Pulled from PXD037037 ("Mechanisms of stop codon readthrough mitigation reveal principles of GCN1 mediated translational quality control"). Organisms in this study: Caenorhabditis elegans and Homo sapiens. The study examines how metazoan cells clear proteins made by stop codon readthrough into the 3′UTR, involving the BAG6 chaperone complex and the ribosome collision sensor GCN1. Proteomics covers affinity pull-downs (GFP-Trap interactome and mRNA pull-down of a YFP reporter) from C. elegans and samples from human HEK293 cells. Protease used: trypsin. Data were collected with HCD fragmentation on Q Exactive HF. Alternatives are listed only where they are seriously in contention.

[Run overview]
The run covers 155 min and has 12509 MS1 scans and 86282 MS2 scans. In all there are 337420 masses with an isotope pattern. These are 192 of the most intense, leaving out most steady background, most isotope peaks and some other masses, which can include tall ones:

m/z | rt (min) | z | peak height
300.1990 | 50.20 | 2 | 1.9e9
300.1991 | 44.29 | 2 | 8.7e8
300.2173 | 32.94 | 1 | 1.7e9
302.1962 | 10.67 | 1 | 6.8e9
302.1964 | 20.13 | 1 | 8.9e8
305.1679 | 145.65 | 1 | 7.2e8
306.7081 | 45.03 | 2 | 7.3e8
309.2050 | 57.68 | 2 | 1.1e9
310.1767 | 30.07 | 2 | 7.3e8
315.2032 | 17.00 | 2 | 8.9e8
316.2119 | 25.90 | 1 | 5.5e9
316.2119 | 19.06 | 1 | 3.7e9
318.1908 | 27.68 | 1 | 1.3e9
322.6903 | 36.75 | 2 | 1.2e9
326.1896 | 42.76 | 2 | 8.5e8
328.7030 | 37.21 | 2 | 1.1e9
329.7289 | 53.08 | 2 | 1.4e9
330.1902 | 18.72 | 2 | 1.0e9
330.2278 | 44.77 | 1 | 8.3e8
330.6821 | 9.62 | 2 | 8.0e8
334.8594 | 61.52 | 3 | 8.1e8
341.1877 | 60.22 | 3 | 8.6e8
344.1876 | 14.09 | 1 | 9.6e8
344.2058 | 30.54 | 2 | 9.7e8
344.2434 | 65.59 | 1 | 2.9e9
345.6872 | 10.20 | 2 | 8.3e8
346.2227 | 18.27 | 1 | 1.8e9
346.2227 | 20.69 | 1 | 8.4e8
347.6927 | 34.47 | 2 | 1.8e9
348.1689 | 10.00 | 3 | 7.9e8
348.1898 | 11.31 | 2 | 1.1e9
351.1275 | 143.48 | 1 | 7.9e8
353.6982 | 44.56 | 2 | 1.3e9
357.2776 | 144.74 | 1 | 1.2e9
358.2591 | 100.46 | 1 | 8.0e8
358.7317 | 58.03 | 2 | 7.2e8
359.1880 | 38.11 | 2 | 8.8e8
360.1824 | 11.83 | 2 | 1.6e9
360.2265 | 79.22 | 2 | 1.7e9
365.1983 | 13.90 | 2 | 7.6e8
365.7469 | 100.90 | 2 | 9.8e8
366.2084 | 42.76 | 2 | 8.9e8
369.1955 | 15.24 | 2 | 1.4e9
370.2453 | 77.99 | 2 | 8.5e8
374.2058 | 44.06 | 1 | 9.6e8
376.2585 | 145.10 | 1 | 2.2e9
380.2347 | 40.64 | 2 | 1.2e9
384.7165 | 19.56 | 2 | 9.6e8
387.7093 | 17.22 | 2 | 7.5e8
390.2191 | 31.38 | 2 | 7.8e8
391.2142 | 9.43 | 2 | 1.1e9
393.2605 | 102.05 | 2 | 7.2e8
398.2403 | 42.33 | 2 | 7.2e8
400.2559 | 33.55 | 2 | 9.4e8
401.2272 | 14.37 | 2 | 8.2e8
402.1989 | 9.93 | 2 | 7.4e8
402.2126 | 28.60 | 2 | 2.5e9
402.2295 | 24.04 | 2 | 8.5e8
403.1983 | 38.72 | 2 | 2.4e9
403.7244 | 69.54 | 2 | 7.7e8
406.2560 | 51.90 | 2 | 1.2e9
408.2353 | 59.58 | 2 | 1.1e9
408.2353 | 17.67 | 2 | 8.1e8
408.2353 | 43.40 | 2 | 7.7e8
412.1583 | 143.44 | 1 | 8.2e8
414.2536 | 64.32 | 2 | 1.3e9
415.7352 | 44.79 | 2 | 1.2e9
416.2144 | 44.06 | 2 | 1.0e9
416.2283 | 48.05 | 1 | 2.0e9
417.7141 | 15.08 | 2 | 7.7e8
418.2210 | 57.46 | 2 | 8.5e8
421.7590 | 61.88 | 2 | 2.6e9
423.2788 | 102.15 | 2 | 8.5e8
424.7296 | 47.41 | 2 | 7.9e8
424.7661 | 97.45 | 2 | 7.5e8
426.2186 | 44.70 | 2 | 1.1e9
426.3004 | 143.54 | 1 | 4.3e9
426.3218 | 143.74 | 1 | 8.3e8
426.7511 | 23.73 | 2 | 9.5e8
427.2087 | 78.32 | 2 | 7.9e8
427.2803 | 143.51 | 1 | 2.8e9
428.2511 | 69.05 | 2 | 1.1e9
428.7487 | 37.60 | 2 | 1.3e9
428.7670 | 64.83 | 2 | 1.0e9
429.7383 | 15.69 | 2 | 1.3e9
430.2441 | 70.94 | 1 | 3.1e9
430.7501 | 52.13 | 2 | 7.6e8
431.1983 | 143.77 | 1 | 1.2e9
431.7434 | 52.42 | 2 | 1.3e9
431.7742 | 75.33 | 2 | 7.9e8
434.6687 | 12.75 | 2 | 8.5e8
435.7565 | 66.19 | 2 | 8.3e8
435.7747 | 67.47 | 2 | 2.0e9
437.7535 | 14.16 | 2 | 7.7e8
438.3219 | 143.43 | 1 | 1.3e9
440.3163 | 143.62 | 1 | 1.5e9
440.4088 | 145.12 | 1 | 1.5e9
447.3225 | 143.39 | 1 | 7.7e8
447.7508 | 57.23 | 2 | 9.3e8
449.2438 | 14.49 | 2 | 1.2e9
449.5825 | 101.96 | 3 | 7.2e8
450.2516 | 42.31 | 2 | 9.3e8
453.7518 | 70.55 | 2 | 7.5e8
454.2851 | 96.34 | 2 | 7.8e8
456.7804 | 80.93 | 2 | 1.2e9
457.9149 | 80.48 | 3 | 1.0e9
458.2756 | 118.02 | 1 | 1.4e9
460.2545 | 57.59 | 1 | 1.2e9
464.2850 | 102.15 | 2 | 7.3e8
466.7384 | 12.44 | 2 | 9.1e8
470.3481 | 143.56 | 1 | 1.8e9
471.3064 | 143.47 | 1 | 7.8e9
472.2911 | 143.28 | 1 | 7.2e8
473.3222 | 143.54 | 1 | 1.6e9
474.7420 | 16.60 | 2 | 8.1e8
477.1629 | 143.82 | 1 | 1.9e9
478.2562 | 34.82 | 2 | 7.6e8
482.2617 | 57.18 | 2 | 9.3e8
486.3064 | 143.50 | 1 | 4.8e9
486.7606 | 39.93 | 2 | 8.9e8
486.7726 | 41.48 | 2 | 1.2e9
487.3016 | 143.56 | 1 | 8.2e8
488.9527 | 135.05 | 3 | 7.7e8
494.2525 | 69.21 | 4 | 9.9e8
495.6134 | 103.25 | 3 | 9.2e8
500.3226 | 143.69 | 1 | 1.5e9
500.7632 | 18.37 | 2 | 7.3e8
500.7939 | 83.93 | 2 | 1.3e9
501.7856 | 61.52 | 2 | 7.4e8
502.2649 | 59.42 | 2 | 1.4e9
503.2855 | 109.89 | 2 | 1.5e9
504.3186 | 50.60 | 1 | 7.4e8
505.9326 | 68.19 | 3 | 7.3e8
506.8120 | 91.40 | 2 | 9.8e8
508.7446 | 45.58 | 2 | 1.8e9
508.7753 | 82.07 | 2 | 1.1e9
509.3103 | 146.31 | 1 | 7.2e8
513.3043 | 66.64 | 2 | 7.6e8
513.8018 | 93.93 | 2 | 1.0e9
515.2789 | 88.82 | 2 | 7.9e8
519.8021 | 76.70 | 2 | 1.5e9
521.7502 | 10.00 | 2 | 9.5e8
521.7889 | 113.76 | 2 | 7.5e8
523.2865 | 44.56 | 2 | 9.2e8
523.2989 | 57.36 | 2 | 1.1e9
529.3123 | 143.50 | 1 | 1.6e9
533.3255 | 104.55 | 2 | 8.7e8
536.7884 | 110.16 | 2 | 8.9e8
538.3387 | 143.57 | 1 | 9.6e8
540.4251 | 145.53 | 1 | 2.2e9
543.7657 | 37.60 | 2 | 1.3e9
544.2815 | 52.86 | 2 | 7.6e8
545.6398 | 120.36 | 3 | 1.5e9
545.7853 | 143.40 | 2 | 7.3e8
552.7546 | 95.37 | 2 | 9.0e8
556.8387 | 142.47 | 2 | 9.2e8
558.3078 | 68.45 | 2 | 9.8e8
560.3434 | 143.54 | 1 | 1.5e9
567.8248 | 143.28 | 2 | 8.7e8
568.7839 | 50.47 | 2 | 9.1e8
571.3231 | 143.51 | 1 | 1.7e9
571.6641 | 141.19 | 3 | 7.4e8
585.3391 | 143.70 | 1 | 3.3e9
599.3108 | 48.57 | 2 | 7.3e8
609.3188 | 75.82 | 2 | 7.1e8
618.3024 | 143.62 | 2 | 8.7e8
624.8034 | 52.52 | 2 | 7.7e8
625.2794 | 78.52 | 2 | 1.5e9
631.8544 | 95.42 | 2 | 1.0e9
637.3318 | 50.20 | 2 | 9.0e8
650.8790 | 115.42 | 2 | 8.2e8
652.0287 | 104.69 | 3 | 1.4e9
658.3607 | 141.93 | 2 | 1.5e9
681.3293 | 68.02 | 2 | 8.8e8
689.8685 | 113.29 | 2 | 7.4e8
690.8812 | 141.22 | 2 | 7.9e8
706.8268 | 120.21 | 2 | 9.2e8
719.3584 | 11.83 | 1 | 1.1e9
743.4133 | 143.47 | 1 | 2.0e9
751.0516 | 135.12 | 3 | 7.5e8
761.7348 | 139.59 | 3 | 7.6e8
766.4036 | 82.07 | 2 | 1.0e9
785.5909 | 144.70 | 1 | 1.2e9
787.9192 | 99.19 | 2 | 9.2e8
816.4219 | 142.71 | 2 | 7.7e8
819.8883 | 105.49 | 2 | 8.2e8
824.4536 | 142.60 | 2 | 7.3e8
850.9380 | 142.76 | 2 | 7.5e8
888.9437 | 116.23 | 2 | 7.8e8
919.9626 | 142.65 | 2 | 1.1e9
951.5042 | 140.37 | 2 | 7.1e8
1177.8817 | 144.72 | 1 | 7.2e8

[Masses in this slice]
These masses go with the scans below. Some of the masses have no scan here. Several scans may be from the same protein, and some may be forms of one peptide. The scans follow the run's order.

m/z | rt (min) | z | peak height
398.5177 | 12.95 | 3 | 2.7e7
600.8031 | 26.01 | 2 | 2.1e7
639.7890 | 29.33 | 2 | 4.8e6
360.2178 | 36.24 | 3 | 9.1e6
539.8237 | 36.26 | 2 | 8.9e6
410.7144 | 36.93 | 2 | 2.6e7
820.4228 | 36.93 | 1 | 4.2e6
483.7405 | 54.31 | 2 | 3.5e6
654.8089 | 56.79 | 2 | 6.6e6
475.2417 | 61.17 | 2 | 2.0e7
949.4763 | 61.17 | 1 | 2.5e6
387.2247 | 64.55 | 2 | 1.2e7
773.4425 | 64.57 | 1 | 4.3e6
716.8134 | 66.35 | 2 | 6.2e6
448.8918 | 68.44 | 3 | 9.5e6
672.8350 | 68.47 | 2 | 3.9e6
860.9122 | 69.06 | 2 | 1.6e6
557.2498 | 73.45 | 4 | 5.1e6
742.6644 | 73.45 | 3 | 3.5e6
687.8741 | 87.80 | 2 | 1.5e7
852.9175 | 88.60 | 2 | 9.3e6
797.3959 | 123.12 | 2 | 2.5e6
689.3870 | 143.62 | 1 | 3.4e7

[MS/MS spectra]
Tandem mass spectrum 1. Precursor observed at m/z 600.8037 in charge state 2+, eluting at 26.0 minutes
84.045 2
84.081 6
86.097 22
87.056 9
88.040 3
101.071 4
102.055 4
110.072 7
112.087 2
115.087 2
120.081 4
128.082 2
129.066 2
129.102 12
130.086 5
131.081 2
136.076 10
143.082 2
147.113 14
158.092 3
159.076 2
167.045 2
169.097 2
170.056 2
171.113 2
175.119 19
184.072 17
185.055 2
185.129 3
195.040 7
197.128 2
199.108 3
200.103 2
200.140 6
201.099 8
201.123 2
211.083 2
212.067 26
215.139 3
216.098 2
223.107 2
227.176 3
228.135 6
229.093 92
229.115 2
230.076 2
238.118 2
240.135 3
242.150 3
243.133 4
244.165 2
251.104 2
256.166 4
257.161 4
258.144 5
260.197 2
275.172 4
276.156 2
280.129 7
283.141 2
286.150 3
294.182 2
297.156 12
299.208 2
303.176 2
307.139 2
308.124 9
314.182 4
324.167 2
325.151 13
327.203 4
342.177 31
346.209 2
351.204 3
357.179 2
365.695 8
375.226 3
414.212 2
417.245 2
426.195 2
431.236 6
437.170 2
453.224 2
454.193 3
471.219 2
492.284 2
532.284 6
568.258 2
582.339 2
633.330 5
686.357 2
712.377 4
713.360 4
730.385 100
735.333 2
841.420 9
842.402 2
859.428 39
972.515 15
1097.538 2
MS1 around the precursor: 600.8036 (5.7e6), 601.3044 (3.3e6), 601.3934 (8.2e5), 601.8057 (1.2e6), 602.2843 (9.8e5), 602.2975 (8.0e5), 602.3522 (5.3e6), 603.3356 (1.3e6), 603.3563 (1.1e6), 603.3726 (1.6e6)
Fragment annotation:
y(1) +R 175.12
y(2) +Q 303.18
y(4) +GA 431.24
y(5) +T 532.28
y(6) +T 633.33
y(7) +P 730.39
y(7)^2 365.70
y(8) +E 859.43
y(9) +I 972.52
b(2) +NN 229.09
b(3) +I 342.18
b(4) +E 471.22
y(1)-NH3 158.09
y(2)-NH3 286.15
y(4)-NH3 414.21
y(7)-H2O 712.38
y(7)-NH3 713.36
y(7)-NH3^2 357.18
y(8)-H2O 841.42
y(8)-NH3 842.40
b(2)-H2O 211.08
b(2)-NH3 212.07
b(3)-H2O 324.17
b(3)-NH3 325.15
b(4)-NH3 454.19
a(1) 87.06
a(2) 201.10
a(3) 314.18
internal GA 129.07
internal TG-CO 131.08
internal TG 159.08
internal PT-CO 171.11
internal PT 199.11
internal AQ 200.10
internal NI-CO 200.14
internal IE-CO 215.14
internal NI 228.14
internal IE 243.13
Imm-E-H2O 84.05
Imm-L/I 86.10
Imm-Q 101.07
Imm-E 102.06
Imm-R-NH3 112.09
Ranked matches:
- NNIEPTTGAQR (0.99)
From: PAN domain protein (noah-2, Q9XUE5)

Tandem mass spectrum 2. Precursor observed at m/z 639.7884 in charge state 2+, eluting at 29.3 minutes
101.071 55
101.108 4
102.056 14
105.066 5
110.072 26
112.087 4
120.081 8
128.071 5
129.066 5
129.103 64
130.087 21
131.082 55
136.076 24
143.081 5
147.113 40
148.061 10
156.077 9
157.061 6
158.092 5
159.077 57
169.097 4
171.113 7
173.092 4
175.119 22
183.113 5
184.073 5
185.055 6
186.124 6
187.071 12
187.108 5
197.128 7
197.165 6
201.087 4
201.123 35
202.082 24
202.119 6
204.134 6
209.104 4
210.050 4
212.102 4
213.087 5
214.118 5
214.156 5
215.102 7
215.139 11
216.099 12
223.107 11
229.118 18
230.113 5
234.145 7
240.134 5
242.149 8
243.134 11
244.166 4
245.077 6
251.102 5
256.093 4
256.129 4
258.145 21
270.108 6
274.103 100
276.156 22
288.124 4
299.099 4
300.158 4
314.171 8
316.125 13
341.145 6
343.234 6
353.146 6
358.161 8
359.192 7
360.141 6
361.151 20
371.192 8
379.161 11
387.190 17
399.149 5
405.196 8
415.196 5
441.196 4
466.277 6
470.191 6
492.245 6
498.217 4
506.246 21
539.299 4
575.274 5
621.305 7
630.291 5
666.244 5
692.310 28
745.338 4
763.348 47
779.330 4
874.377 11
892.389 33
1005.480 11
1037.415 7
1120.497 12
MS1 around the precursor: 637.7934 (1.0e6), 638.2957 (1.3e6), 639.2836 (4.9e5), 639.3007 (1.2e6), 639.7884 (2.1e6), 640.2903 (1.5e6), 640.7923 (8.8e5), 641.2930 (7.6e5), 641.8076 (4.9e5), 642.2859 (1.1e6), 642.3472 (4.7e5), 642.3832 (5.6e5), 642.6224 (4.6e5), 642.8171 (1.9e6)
Fragment annotation:
y(1) +K 147.11
y(2) +E 276.16
y(3) +E 405.20
y(4) +T 506.25
y(6) +GE 692.31
y(7) +A 763.35
y(8) +E 892.39
y(9) +L 1005.48
y(10) +D 1120.50
b(2) +SA 159.08
b(3) +D 274.10
b(4) +L 387.19
b(9) 874.38
y(1)-H2O 129.10
y(1)-NH3 130.09
y(2)-H2O 258.15
y(7)-H2O 745.34
b(3)-H2O 256.09
b(5)-H2O 498.22
a(2) 131.08
a(4) 359.19
internal AG-CO 101.07
internal AG 129.07
internal EA-CO 173.09
internal AD 187.07
internal EA 201.09
internal DL-CO 201.12
internal LE-CO 215.14
internal DL 229.12
internal LE 243.13
internal ADL 300.16
internal LEA 314.17
internal DLE 358.16
internal ETE 360.14
internal LEAG 371.19
Imm-K 101.11
Imm-E 102.06
Ranked matches:
- SADLEAGETEEK (0.99)
From: PAN domain protein (noah-2, Q9XUE5)

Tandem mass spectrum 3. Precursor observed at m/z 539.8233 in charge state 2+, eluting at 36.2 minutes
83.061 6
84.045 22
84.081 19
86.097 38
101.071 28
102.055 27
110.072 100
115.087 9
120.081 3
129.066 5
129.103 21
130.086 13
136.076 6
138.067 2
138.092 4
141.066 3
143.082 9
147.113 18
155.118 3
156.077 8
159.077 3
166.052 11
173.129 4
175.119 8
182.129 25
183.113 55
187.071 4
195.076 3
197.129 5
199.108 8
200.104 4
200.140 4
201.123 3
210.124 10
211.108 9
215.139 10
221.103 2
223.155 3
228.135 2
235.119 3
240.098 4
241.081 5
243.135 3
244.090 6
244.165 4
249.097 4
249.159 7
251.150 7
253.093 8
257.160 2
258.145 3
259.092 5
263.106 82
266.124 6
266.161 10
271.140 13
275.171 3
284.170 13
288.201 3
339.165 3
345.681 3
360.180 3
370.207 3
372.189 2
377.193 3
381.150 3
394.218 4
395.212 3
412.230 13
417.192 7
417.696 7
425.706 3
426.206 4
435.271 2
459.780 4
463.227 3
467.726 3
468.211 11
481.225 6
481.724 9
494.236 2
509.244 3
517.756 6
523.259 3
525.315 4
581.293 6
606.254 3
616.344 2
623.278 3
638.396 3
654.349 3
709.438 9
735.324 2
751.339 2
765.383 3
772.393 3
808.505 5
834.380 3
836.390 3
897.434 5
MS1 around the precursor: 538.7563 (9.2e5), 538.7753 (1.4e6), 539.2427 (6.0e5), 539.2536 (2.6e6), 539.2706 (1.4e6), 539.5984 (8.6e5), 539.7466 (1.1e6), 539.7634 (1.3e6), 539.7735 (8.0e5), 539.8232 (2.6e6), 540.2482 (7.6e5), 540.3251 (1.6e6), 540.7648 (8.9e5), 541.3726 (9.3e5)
Fragment annotation:
y(1) +K 147.11
y(2) +Q 275.17
y(3) +H 412.23
y(4) +I 525.32
y(5) +L 638.40
y(6) +A 709.44
y(7) +V 808.51
b(2) +AA 143.08
b(3) +Q 271.14
b(4) +V 370.21
y(1)-H2O 129.10
y(1)-NH3 130.09
y(2)-H2O 257.16
y(2)-NH3 258.15
y(3)-H2O 394.22
a(2) 115.09
internal ALIH 435.27
Imm-Q-NH3 84.05
Imm-K-NH3 84.08
Imm-L/I 86.10
Imm-Q 101.07
Imm-H 110.07
Ranked matches:
- AAQVALIHQK (0.99)
From: Erlin (erl-1, A3QMC6)

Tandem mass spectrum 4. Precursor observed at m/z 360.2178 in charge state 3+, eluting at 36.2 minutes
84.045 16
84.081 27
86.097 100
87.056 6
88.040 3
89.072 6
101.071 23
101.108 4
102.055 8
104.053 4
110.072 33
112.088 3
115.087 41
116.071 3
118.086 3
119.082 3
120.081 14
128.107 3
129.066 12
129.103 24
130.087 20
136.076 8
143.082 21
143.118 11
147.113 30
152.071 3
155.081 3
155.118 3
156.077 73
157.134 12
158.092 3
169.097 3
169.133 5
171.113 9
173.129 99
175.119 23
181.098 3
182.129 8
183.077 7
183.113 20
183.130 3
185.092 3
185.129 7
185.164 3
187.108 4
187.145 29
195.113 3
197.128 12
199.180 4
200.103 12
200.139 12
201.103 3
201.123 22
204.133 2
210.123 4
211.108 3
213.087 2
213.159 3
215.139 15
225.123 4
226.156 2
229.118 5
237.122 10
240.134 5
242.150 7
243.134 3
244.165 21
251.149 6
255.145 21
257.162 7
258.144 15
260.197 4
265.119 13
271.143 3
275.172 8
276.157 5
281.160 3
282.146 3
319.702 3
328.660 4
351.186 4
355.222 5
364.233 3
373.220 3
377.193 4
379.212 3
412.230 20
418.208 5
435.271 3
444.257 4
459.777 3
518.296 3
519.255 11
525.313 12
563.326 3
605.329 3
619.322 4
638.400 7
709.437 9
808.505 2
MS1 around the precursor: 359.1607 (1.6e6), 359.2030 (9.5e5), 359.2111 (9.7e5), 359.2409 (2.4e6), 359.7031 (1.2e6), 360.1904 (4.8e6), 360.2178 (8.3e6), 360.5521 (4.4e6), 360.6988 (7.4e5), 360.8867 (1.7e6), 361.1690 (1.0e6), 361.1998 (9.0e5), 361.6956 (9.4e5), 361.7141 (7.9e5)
Same neutral mass as scan 3, at another charge and at about the same time. Recurring here: that scan's b(3), y(1), y(2), y(3), y(4), y(5), y(6) and y(7).
Fragment annotation:
y(1) +K 147.11
y(2) +Q 275.17
y(3) +H 412.23
y(4) +I 525.31
y(5) +L 638.40
y(5)^2 319.70
y(6) +A 709.44
y(6)^2 355.22
y(7) +V 808.51
b(2) +AA 143.08
b(3) +Q 271.14
y(1)-H2O 129.10
y(1)-NH3 130.09
y(2)-H2O 257.16
y(2)-NH3 258.14
a(2) 115.09
internal LIH 364.23
internal IHQ 379.21
internal ALIH 435.27
Imm-Q-NH3 84.05
Imm-K-NH3 84.08
Imm-L/I 86.10
Imm-Q 101.07
Imm-K 101.11
Imm-H 110.07
Ranked matches:
- AAQVALIHQK (0.99)
From: Erlin (erl-1, A3QMC6)

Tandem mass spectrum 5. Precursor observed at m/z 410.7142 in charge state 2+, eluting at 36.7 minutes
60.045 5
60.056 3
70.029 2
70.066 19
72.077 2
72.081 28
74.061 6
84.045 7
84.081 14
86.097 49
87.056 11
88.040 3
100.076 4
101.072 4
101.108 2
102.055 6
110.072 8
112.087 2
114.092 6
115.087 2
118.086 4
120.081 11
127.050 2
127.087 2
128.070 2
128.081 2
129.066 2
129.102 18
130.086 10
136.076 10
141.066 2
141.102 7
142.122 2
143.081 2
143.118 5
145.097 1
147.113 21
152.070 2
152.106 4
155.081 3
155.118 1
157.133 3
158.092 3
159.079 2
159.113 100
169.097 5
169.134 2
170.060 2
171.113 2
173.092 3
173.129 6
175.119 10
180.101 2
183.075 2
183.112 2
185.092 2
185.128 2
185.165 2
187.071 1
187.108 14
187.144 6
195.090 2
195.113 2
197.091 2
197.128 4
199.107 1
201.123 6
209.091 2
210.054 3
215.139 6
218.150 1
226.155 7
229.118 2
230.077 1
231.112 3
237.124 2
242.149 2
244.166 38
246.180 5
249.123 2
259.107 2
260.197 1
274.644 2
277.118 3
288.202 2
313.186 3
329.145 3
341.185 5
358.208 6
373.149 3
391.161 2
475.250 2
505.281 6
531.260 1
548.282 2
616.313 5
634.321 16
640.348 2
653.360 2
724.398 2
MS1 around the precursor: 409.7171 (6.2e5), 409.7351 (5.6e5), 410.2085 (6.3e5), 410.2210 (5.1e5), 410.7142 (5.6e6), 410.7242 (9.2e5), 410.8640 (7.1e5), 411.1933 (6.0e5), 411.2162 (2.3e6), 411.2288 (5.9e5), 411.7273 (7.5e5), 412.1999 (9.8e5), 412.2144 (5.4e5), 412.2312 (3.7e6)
Fragment annotation:
y(1) +K 147.11
y(2) +P 244.17
y(3) +N 358.21
y(4) +F 505.28
y(5) +E 634.32
b(2) +SV 187.11
y(1)-H2O 129.10
y(1)-NH3 130.09
y(2)-H2O 226.16
y(3)-NH3 341.19
y(5)-H2O 616.31
b(2)-H2O 169.10
a(1) 60.05
a(2) 159.11
internal VE-CO 201.12
internal VE 229.12
internal EF-CO 249.12
internal EF-H2O 259.11
internal EF 277.12
internal EFN-H2O 373.15
internal EFN 391.16
Imm-P 70.07
Imm-V 72.08
Imm-E-H2O 84.05
Imm-K-NH3 84.08
Imm-N 87.06
Imm-K 101.11
Imm-E 102.06
Imm-F 120.08
Ranked matches:
- SVEFNPK (0.95)
From: PAN domain protein (noah-2, Q9XUE5)

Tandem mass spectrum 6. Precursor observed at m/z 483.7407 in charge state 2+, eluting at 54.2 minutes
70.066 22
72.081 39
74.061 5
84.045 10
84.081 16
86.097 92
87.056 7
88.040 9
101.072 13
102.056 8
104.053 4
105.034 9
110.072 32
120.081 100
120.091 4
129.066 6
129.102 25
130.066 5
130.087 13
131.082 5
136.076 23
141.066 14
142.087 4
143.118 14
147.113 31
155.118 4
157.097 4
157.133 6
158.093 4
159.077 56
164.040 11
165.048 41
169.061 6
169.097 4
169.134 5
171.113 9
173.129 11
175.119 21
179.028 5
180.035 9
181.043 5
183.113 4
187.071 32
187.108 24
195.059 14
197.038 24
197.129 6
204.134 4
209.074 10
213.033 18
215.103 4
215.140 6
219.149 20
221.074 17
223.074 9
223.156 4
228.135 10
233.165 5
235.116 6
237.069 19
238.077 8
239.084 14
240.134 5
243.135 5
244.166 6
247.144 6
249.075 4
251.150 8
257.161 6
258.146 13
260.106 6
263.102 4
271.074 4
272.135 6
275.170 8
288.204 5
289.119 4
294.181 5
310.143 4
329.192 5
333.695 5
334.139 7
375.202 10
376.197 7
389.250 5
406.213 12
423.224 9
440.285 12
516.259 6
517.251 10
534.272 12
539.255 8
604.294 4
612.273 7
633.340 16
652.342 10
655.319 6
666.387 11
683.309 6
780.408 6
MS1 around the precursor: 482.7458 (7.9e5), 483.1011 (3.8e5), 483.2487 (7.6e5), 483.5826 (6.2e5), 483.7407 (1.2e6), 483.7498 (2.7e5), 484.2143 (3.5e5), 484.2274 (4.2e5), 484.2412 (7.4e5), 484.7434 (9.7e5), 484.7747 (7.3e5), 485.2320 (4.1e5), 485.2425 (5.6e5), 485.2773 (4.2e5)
Fragment annotation:
y(1) +K 147.11
y(2) +Q 275.17
y(3) +M 406.21
y(4) +Q 534.27
y(5) +V 633.34
y(6) +F 780.41
b(2) +DA 187.07
b(3) +F 334.14
y(1)-H2O 129.10
y(1)-NH3 130.09
y(2)-H2O 257.16
y(2)-NH3 258.15
y(4)-H2O 516.26
b(2)-H2O 169.06
a(1) 88.04
a(2) 159.08
internal FVQ 375.20
Imm-V 72.08
Imm-Q-NH3 84.05
Imm-K-NH3 84.08
Imm-Q 101.07
Imm-M 104.05
Imm-F 120.08
Ranked matches:
- DAFVQMQK (0.99)
From: Putative serine protease F56F10.1 (F56F10.1, P90893)
Likely also present: RDPENAILYSNR, charge 3, m/z 483.25; its peaks: y(1) 175.12, b(2) 272.14, y(3) 376.20, y(4) 539.26, b(5) 612.27, y(5) 652.34, b(6) 683.31

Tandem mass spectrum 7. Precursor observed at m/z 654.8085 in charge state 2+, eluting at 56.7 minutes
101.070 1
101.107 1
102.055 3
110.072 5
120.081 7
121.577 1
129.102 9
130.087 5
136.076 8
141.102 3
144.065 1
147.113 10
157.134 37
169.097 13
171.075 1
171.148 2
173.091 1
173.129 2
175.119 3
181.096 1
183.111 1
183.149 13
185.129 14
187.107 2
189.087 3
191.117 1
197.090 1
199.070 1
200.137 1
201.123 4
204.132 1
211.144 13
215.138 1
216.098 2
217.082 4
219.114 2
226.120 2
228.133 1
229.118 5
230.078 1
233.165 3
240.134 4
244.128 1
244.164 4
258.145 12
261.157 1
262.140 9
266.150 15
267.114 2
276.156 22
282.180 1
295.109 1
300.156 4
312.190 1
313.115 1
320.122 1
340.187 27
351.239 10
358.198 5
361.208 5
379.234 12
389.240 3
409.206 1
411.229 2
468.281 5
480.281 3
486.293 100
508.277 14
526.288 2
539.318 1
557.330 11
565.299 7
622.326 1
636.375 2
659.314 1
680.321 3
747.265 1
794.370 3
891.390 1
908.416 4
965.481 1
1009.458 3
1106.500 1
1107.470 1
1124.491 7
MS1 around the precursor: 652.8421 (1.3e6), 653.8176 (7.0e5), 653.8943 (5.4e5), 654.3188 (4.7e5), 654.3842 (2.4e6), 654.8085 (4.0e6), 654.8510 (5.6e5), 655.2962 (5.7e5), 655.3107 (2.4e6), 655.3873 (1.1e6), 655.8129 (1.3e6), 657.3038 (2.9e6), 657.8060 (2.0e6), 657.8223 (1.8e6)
Fragment annotation:
y(1) +K 147.11
y(2) +D 262.14
y(3) +V 361.21
y(4) +F 508.28
y(5) +G 565.30
y(6) +D 680.32
y(7) +N 794.37
y(8) +N 908.42
y(9) +T 1009.46
y(10) +D 1124.49
b(2) +AL 185.13
b(3) +D 300.16
y(1)-H2O 129.10
y(1)-NH3 130.09
y(2)-H2O 244.13
y(8)-NH3 891.39
y(10)-NH3 1107.47
a(2) 157.13
internal DGF 320.12
Imm-K 101.11
Imm-F 120.08
Ranked matches:
- ALDTNNDGFVDK (0.99)
From: EF-hand domain-containing protein (calu-2, Q9TYS8)

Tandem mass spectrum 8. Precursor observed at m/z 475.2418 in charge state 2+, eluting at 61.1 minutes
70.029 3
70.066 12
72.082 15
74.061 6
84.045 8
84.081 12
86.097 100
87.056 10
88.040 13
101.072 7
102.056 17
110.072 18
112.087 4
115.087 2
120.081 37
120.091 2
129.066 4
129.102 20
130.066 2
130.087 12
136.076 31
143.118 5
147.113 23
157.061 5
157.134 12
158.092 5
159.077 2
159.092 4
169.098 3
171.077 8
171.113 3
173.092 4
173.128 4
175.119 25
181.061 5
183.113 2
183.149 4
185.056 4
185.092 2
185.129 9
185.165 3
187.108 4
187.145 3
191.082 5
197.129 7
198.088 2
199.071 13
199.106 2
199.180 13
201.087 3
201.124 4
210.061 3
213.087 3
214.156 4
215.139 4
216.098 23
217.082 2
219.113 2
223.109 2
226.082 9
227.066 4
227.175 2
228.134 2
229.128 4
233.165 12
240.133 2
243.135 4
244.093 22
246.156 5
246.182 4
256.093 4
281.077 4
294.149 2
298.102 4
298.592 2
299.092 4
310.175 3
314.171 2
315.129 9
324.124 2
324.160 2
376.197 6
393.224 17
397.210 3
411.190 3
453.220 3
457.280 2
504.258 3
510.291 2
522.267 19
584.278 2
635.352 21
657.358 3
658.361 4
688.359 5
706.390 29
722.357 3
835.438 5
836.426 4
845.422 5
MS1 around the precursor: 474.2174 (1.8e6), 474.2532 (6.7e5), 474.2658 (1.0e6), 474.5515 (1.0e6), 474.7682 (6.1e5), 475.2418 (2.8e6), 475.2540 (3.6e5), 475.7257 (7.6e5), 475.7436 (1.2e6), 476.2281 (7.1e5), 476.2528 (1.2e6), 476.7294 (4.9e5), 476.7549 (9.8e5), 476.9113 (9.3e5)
Fragment annotation:
y(1) +R 175.12
y(2) +A 246.16
y(3) +F 393.22
y(4) +E 522.27
y(5) +L 635.35
y(6) +A 706.39
y(7) +E 835.44
b(2) +NE 244.09
b(3) +A 315.13
y(1)-NH3 158.09
y(2)-NH3 229.13
y(3)-NH3 376.20
y(4)-H2O 504.26
b(2)-H2O 226.08
b(2)-NH3 227.07
b(3)-NH3 298.10
b(4)-NH3 411.19
a(1) 87.06
a(2) 216.10
internal AL-CO 157.13
internal EA-CO 173.09
internal AL 185.13
internal EA 201.09
internal LE-CO 215.14
internal FA 219.11
internal LE 243.14
internal EAL 314.17
Imm-E-H2O 84.05
Imm-L/I 86.10
Imm-E 102.06
Imm-R-NH3 112.09
Imm-F 120.08
Ranked matches:
- NEALEFAR (0.99)
From: TPR_REGION domain-containing protein (ddl-3, Q9XW00)

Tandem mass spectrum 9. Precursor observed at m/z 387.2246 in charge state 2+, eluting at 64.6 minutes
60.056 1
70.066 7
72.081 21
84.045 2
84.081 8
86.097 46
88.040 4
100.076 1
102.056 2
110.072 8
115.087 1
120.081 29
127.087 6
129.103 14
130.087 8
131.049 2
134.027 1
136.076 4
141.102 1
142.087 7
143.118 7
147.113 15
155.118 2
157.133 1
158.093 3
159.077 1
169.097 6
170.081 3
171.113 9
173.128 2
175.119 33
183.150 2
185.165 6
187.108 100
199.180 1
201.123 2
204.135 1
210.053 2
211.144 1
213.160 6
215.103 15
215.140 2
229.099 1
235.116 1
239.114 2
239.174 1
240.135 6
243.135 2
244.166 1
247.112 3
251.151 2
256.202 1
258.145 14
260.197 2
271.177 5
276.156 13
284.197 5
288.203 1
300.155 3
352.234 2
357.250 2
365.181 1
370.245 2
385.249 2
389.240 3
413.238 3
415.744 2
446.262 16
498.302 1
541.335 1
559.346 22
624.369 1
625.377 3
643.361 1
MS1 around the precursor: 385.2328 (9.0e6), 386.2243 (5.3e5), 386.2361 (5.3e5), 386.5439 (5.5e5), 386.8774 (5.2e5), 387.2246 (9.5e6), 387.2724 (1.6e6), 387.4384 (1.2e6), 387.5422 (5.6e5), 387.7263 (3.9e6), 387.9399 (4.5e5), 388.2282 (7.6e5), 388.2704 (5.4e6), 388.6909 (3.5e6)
Fragment annotation:
y(1) +K 147.11
y(2) +E 276.16
y(3) +I 389.24
y(4) +G 446.26
y(5) +L 559.35
b(2) +DV 215.10
y(1)-H2O 129.10
y(1)-NH3 130.09
y(2)-H2O 258.15
y(5)-H2O 541.34
a(1) 88.04
a(2) 187.11
internal LG-CO 143.12
internal LG 171.11
internal VL-CO 185.17
internal VL 213.16
internal IE-CO 215.14
internal IE 243.14
internal LGI 284.20
internal GIE 300.16
internal LGIE 413.24
Imm-V 72.08
Imm-E-H2O 84.05
Imm-K-NH3 84.08
Imm-L/I 86.10
Imm-E 102.06
Ranked matches:
- DVLGIEK (0.85)
From: TPR_REGION domain-containing protein (ddl-3, Q9XW00)

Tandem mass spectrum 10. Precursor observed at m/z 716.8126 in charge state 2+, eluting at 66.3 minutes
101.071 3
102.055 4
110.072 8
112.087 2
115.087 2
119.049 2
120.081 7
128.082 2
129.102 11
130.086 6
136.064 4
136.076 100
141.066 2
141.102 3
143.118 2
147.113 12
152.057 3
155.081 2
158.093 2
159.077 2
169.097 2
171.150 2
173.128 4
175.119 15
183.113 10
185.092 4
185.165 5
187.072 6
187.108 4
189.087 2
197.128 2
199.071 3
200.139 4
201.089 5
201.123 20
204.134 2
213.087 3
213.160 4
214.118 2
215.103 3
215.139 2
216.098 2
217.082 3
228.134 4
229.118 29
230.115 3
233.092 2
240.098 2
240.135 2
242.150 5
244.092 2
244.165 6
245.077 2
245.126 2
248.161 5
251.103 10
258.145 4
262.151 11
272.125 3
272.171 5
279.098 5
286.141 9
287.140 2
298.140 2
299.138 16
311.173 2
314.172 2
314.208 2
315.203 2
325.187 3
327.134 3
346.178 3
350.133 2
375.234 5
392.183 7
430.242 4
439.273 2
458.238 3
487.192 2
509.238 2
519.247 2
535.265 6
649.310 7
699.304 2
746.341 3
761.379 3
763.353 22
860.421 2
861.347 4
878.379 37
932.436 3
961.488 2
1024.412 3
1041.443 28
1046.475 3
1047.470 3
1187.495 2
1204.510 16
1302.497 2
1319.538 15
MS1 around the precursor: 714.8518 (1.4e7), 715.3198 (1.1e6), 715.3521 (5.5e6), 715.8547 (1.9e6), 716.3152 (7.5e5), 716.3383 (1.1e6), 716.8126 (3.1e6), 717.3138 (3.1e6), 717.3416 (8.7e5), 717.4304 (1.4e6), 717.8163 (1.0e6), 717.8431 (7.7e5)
Fragment annotation:
y(1) +R 175.12
y(2) +S 262.15
y(3) +L 375.23
y(4) +C[Carbamidomethyl] 535.27
y(5) +N 649.31
y(6) +N 763.35
y(7) +D 878.38
y(8) +Y 1041.44
y(9) +Y 1204.51
y(10) +D 1319.54
b(2) +ID 229.12
b(3) +Y 392.18
y(1)-NH3 158.09
y(2)-NH3 245.13
y(7)-NH3 861.35
y(8)-NH3 1024.41
y(10)-NH3 1302.50
a(2) 201.12
internal DY-CO 251.10
internal DY 279.10
internal YY-CO 299.14
internal YY 327.13
Imm-R-NH3 112.09
Imm-Y 136.08
Ranked matches:
- IDYYDNNC[Carbamidomethyl]LSR (0.99)
From: PAN domain protein (noah-2, Q9XUE5)

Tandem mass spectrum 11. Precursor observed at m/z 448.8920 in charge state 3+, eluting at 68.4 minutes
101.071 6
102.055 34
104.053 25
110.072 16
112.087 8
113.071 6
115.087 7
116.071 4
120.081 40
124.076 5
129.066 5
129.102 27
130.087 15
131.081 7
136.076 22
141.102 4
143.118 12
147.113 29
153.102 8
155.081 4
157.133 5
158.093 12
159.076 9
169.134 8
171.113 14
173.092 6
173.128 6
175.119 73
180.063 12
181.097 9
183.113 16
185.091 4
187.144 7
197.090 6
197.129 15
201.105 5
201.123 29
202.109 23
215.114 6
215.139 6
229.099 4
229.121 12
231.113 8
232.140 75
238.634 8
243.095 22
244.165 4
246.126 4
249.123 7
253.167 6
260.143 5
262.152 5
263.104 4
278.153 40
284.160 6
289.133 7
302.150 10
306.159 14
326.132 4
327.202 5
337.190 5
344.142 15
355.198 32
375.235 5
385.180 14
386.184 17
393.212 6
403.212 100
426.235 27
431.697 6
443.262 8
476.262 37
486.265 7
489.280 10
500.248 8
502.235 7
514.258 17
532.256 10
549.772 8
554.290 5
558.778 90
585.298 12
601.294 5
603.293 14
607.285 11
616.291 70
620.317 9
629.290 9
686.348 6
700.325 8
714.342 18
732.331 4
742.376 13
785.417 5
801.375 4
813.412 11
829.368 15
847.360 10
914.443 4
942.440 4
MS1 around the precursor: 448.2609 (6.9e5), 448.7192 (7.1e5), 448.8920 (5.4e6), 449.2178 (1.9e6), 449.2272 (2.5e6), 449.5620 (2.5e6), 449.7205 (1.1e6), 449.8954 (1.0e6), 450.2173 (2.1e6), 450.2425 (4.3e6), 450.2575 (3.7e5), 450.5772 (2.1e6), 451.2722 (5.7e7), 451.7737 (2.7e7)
Fragment annotation:
y(1) +R 175.12
y(2) +M 306.16
y(3) +P 403.21
y(3)^2 202.11
y(4) +E 532.26
y(5) +A 603.29
y(5)^2 302.15
y(6) +E 732.33
y(7) +D 847.36
y(8)^2 +R 502.24
y(9)^2 +L 558.78
y(10)^2 +D 616.29
b(2) +LD 229.12
b(6) 742.38
b(7) +A 813.41
y(1)-NH3 158.09
y(2)-NH3 289.13
y(3)-NH3 386.18
y(9)-H2O^2 549.77
y(10)-H2O^2 607.29
a(2) 201.12
a(7) 785.42
internal DLRD 500.25
internal LRDE 514.26
Imm-E 102.06
Imm-M 104.05
Imm-R-NH3 112.09
Ranked matches:
- LDLRDEAEPMR (0.99)
From: Rac-like GTPase (mig-2, G5EBV3)

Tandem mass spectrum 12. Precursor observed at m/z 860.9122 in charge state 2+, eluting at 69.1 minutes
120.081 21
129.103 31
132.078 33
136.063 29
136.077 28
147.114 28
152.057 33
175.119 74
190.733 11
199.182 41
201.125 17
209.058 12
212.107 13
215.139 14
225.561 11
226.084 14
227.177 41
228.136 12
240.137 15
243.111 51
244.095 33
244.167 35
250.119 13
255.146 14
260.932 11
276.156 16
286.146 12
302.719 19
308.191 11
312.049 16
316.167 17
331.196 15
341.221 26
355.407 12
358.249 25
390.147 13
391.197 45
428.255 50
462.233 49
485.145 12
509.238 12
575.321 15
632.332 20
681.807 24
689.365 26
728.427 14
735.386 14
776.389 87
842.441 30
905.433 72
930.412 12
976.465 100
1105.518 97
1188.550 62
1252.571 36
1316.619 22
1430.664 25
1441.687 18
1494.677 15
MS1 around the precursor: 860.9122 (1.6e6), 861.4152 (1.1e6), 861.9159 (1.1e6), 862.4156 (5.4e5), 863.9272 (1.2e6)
Fragment annotation:
y(1) +R 175.12
y(3) +SE 391.20
y(4) +A 462.23
y(5) +L 575.32
y(6) +N 689.37
y(7) +S 776.39
y(8) +E 905.43
y(9) +A 976.47
y(10) +E 1105.52
y(11) +M[Oxidation] 1252.57
y(13) +NQ 1494.68
b(2) +LL 227.18
b(3) +N 341.22
y(11)-CH4SO 1188.55
y(12)-CH4SO 1316.62
y(12)-H2O^2 681.81
y(13)-CH4SO 1430.66
a(2) 199.18
internal LN 228.14
internal NQ 243.11
internal NQM[Oxidation] 390.15
Ranked matches:
- LLNQM[Oxidation]EAESNLASER (0.99)
From: Erlin (erl-1, A3QMC6)

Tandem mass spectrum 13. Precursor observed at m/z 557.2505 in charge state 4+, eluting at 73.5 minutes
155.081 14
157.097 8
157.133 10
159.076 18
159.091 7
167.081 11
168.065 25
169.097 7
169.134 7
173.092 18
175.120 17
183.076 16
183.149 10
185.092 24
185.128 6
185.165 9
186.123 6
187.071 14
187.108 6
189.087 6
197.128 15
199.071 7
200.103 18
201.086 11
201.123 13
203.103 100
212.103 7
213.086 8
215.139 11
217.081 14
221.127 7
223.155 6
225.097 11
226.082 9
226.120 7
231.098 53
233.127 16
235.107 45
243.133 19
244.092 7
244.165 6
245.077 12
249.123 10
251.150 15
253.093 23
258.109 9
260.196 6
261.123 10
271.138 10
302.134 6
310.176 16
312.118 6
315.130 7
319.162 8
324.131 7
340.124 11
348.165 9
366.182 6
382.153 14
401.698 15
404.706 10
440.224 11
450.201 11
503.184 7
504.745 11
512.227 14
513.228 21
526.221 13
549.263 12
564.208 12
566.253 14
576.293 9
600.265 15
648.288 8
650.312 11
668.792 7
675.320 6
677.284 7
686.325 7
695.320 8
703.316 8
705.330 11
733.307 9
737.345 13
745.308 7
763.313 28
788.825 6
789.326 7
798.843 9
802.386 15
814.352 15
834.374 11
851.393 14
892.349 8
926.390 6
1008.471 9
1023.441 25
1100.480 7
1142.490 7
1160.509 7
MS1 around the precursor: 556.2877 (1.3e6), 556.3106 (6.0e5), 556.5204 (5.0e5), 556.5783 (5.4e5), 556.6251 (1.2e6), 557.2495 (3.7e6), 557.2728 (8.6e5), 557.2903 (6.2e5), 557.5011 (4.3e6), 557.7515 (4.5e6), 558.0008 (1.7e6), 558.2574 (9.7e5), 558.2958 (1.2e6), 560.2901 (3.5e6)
Fragment annotation:
y(4) 513.23
y(5) +S 600.27
y(6) +Y 763.31
y(7) +Y 926.39
y(8) +P 1023.44
y(8)^2 512.23
y(9) +H 1160.51
y(13)^2 798.84
b(2) +TE 231.10
b(3) +A 302.13
y(2)-H2O 243.13
y(6)-H2O 745.31
y(9)-H2O 1142.49
b(2)-H2O 213.09
a(2) 203.10
internal AAQ 271.14
internal ADH 324.13
internal SHD 340.12
Ranked matches:
- TEAAQEADHLHPYYSHDEL (0.99)
From: EF-hand domain-containing protein (calu-2, Q9TYS8)

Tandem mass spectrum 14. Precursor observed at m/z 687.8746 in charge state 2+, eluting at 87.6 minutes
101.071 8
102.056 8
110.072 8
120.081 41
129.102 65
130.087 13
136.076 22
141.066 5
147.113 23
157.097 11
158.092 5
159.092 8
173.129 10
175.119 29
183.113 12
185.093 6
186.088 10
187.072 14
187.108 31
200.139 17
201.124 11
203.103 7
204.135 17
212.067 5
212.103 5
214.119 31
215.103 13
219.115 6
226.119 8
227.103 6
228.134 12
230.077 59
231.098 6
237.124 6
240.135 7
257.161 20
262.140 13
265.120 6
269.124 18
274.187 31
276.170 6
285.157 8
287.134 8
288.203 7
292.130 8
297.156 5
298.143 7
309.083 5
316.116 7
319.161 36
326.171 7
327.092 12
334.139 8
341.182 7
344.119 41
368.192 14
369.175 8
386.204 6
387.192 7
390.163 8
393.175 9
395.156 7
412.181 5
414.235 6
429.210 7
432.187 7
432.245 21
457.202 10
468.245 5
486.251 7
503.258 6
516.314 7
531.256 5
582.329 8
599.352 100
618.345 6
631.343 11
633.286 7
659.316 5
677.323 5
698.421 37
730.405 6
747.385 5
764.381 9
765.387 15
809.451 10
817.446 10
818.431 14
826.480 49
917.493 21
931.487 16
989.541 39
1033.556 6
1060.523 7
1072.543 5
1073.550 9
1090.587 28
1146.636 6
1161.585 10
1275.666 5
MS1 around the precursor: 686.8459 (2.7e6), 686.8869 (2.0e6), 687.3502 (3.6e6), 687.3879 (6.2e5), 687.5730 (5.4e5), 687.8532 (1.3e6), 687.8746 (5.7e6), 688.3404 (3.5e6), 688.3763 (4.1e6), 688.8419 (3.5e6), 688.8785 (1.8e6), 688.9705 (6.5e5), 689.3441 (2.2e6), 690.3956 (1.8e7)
Fragment annotation: no assignments
Ranked matches: unidentified

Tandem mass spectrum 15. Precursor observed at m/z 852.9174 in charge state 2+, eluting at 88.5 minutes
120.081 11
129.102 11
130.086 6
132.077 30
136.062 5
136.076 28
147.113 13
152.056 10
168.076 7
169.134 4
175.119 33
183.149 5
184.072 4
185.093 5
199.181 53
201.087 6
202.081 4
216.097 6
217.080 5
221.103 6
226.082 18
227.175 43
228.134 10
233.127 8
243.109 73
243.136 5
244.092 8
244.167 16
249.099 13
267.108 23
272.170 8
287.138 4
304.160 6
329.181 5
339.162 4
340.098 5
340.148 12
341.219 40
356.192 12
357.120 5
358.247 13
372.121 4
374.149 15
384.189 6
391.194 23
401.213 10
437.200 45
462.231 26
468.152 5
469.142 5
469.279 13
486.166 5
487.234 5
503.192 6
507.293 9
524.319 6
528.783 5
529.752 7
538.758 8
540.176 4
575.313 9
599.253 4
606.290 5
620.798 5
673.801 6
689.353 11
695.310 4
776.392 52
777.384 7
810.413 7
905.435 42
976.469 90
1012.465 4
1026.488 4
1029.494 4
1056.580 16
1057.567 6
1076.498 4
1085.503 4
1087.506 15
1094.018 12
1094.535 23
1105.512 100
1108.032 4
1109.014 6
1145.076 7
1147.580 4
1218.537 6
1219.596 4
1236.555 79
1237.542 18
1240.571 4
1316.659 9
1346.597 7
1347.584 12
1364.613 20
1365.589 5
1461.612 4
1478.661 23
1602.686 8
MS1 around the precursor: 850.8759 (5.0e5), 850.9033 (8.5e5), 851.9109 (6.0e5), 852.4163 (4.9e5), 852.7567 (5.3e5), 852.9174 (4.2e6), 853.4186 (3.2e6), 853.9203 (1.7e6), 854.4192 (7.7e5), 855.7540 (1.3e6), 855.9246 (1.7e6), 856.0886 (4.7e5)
Against scan 12, the neutral mass is about 15.99 Da lighter. Shared peaks include scan 12's y(3), y(4), y(5), y(6), y(7), y(8), y(9) and y(10). Moved by the same mass: scan 12's y(11) to 1236.56, y(13) to 1478.66.
Fragment annotation:
y(1) +R 175.12
y(2) +E 304.16
y(3) +S 391.19
y(4) +A 462.23
y(5) +L 575.31
y(6) +N 689.35
y(7) +S 776.39
y(8) +E 905.44
y(9) +A 976.47
y(10) +E 1105.51
y(11) +M 1236.56
y(12) +Q 1364.61
y(13) +N 1478.66
b(2) +LL 227.18
b(3) +N 341.22
b(4) +Q 469.28
y(2)-NH3 287.14
y(10)-H2O 1087.51
y(11)-H2O 1218.54
y(12)-H2O 1346.60
y(12)-NH3 1347.58
y(12)-H2O^2 673.80
a(2) 199.18
internal SN-H2O 184.07
internal EA 201.09
internal SN 202.08
internal ES 217.08
internal LN 228.13
internal NQ 243.11
internal LNQ 356.19
internal NQM 374.15
internal LNQM 487.23
internal NQME 503.19
Ranked matches:
- LLNQMEAESNLASER (0.99)
From: Erlin (erl-1, A3QMC6)

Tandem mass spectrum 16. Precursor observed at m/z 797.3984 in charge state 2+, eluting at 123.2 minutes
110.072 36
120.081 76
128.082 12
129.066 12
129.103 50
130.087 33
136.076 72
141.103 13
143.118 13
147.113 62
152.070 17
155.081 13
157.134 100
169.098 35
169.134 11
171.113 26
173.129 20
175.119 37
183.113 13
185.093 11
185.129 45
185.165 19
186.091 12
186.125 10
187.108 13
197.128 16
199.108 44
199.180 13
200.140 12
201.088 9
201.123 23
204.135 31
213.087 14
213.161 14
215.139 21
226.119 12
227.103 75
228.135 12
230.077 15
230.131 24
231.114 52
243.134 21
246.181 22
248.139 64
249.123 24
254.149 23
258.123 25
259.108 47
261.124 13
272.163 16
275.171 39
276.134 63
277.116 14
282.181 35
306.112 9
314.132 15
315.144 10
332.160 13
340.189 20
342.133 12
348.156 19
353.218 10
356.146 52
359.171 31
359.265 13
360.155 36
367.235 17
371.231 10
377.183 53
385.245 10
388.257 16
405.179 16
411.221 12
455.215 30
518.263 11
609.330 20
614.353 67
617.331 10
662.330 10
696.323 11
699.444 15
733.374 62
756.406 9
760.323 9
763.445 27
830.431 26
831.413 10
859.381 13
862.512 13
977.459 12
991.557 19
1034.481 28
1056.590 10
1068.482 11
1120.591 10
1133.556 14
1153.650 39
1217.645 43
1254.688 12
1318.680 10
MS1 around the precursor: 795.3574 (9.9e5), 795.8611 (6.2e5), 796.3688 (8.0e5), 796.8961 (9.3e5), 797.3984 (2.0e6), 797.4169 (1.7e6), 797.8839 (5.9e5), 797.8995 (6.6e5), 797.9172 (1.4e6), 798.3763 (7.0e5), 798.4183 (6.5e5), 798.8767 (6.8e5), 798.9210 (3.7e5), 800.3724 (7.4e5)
Fragment annotation:
y(1) +K 147.11
y(8) 977.46
y(9) +G 1034.48
y(10) +V 1133.56
b(2) +YP[Oxidation] 277.12
b(3) +A 348.16
b(6) +LVG 617.33
y(1)-H2O 129.10
y(1)-NH3 130.09
b(2)-H2O 259.11
a(2) 249.12
Imm-F 120.08
Imm-Y 136.08
Ranked matches:
- YP[Oxidation]ALVGPVEQDFDK (0.35)
From: PAN domain protein (noah-2, Q9XUE5), if the peptide is right

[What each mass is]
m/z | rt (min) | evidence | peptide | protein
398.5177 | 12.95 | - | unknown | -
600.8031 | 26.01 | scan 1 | NNIEPTTGAQR | noah-2
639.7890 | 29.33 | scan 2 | SADLEAGETEEK | noah-2
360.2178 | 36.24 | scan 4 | AAQVALIHQK | erl-1
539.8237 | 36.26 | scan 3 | AAQVALIHQK | erl-1
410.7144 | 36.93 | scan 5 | SVEFNPK | noah-2
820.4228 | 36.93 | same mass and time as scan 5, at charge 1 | SVEFNPK | noah-2
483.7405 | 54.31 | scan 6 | DAFVQMQK | F56F10.1
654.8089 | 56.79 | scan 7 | ALDTNNDGFVDK | calu-2
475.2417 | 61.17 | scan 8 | NEALEFAR | ddl-3
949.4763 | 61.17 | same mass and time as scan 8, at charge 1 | NEALEFAR | ddl-3
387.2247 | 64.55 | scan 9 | DVLGIEK | ddl-3
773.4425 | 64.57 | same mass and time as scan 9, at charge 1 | DVLGIEK | ddl-3
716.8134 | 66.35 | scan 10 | IDYYDNNC[Carbamidomethyl]LSR | noah-2
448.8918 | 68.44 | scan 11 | LDLRDEAEPMR | mig-2
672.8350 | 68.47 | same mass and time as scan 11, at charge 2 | LDLRDEAEPMR | mig-2
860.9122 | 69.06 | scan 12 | LLNQM[Oxidation]EAESNLASER | erl-1
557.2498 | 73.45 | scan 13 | TEAAQEADHLHPYYSHDEL | calu-2
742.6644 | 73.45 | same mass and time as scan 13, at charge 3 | TEAAQEADHLHPYYSHDEL | calu-2
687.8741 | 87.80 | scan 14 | unknown | -
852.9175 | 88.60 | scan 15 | LLNQMEAESNLASER | erl-1
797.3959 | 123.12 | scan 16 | YP[Oxidation]ALVGPVEQDFDK (only a guess) | noah-2, if the peptide is right
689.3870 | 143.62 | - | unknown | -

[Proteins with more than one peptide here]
- Scans 1, 2, 5 and 10: 4 peptides of PAN domain protein (noah-2, Q9XUE5). These scans cover residues 59-69, 197-207, 258-264 and 652-663 of its 741 residues. Scan 16 may belong here too.
- Scans 3, 4, 12 and 15: 2 peptides of Erlin (erl-1, A3QMC6). These scans cover residues 219-228 and 239-253 of its 312 residues.
- Scans 7 and 13: 2 peptides of EF-hand domain-containing protein (calu-2, Q9TYS8). These scans cover residues 56-67 and 268-286 of its 286 residues.
- Scans 8 and 9: 2 peptides of TPR_REGION domain-containing protein (ddl-3, Q9XW00). These scans cover residues 79-85 and 350-357 of its 396 residues.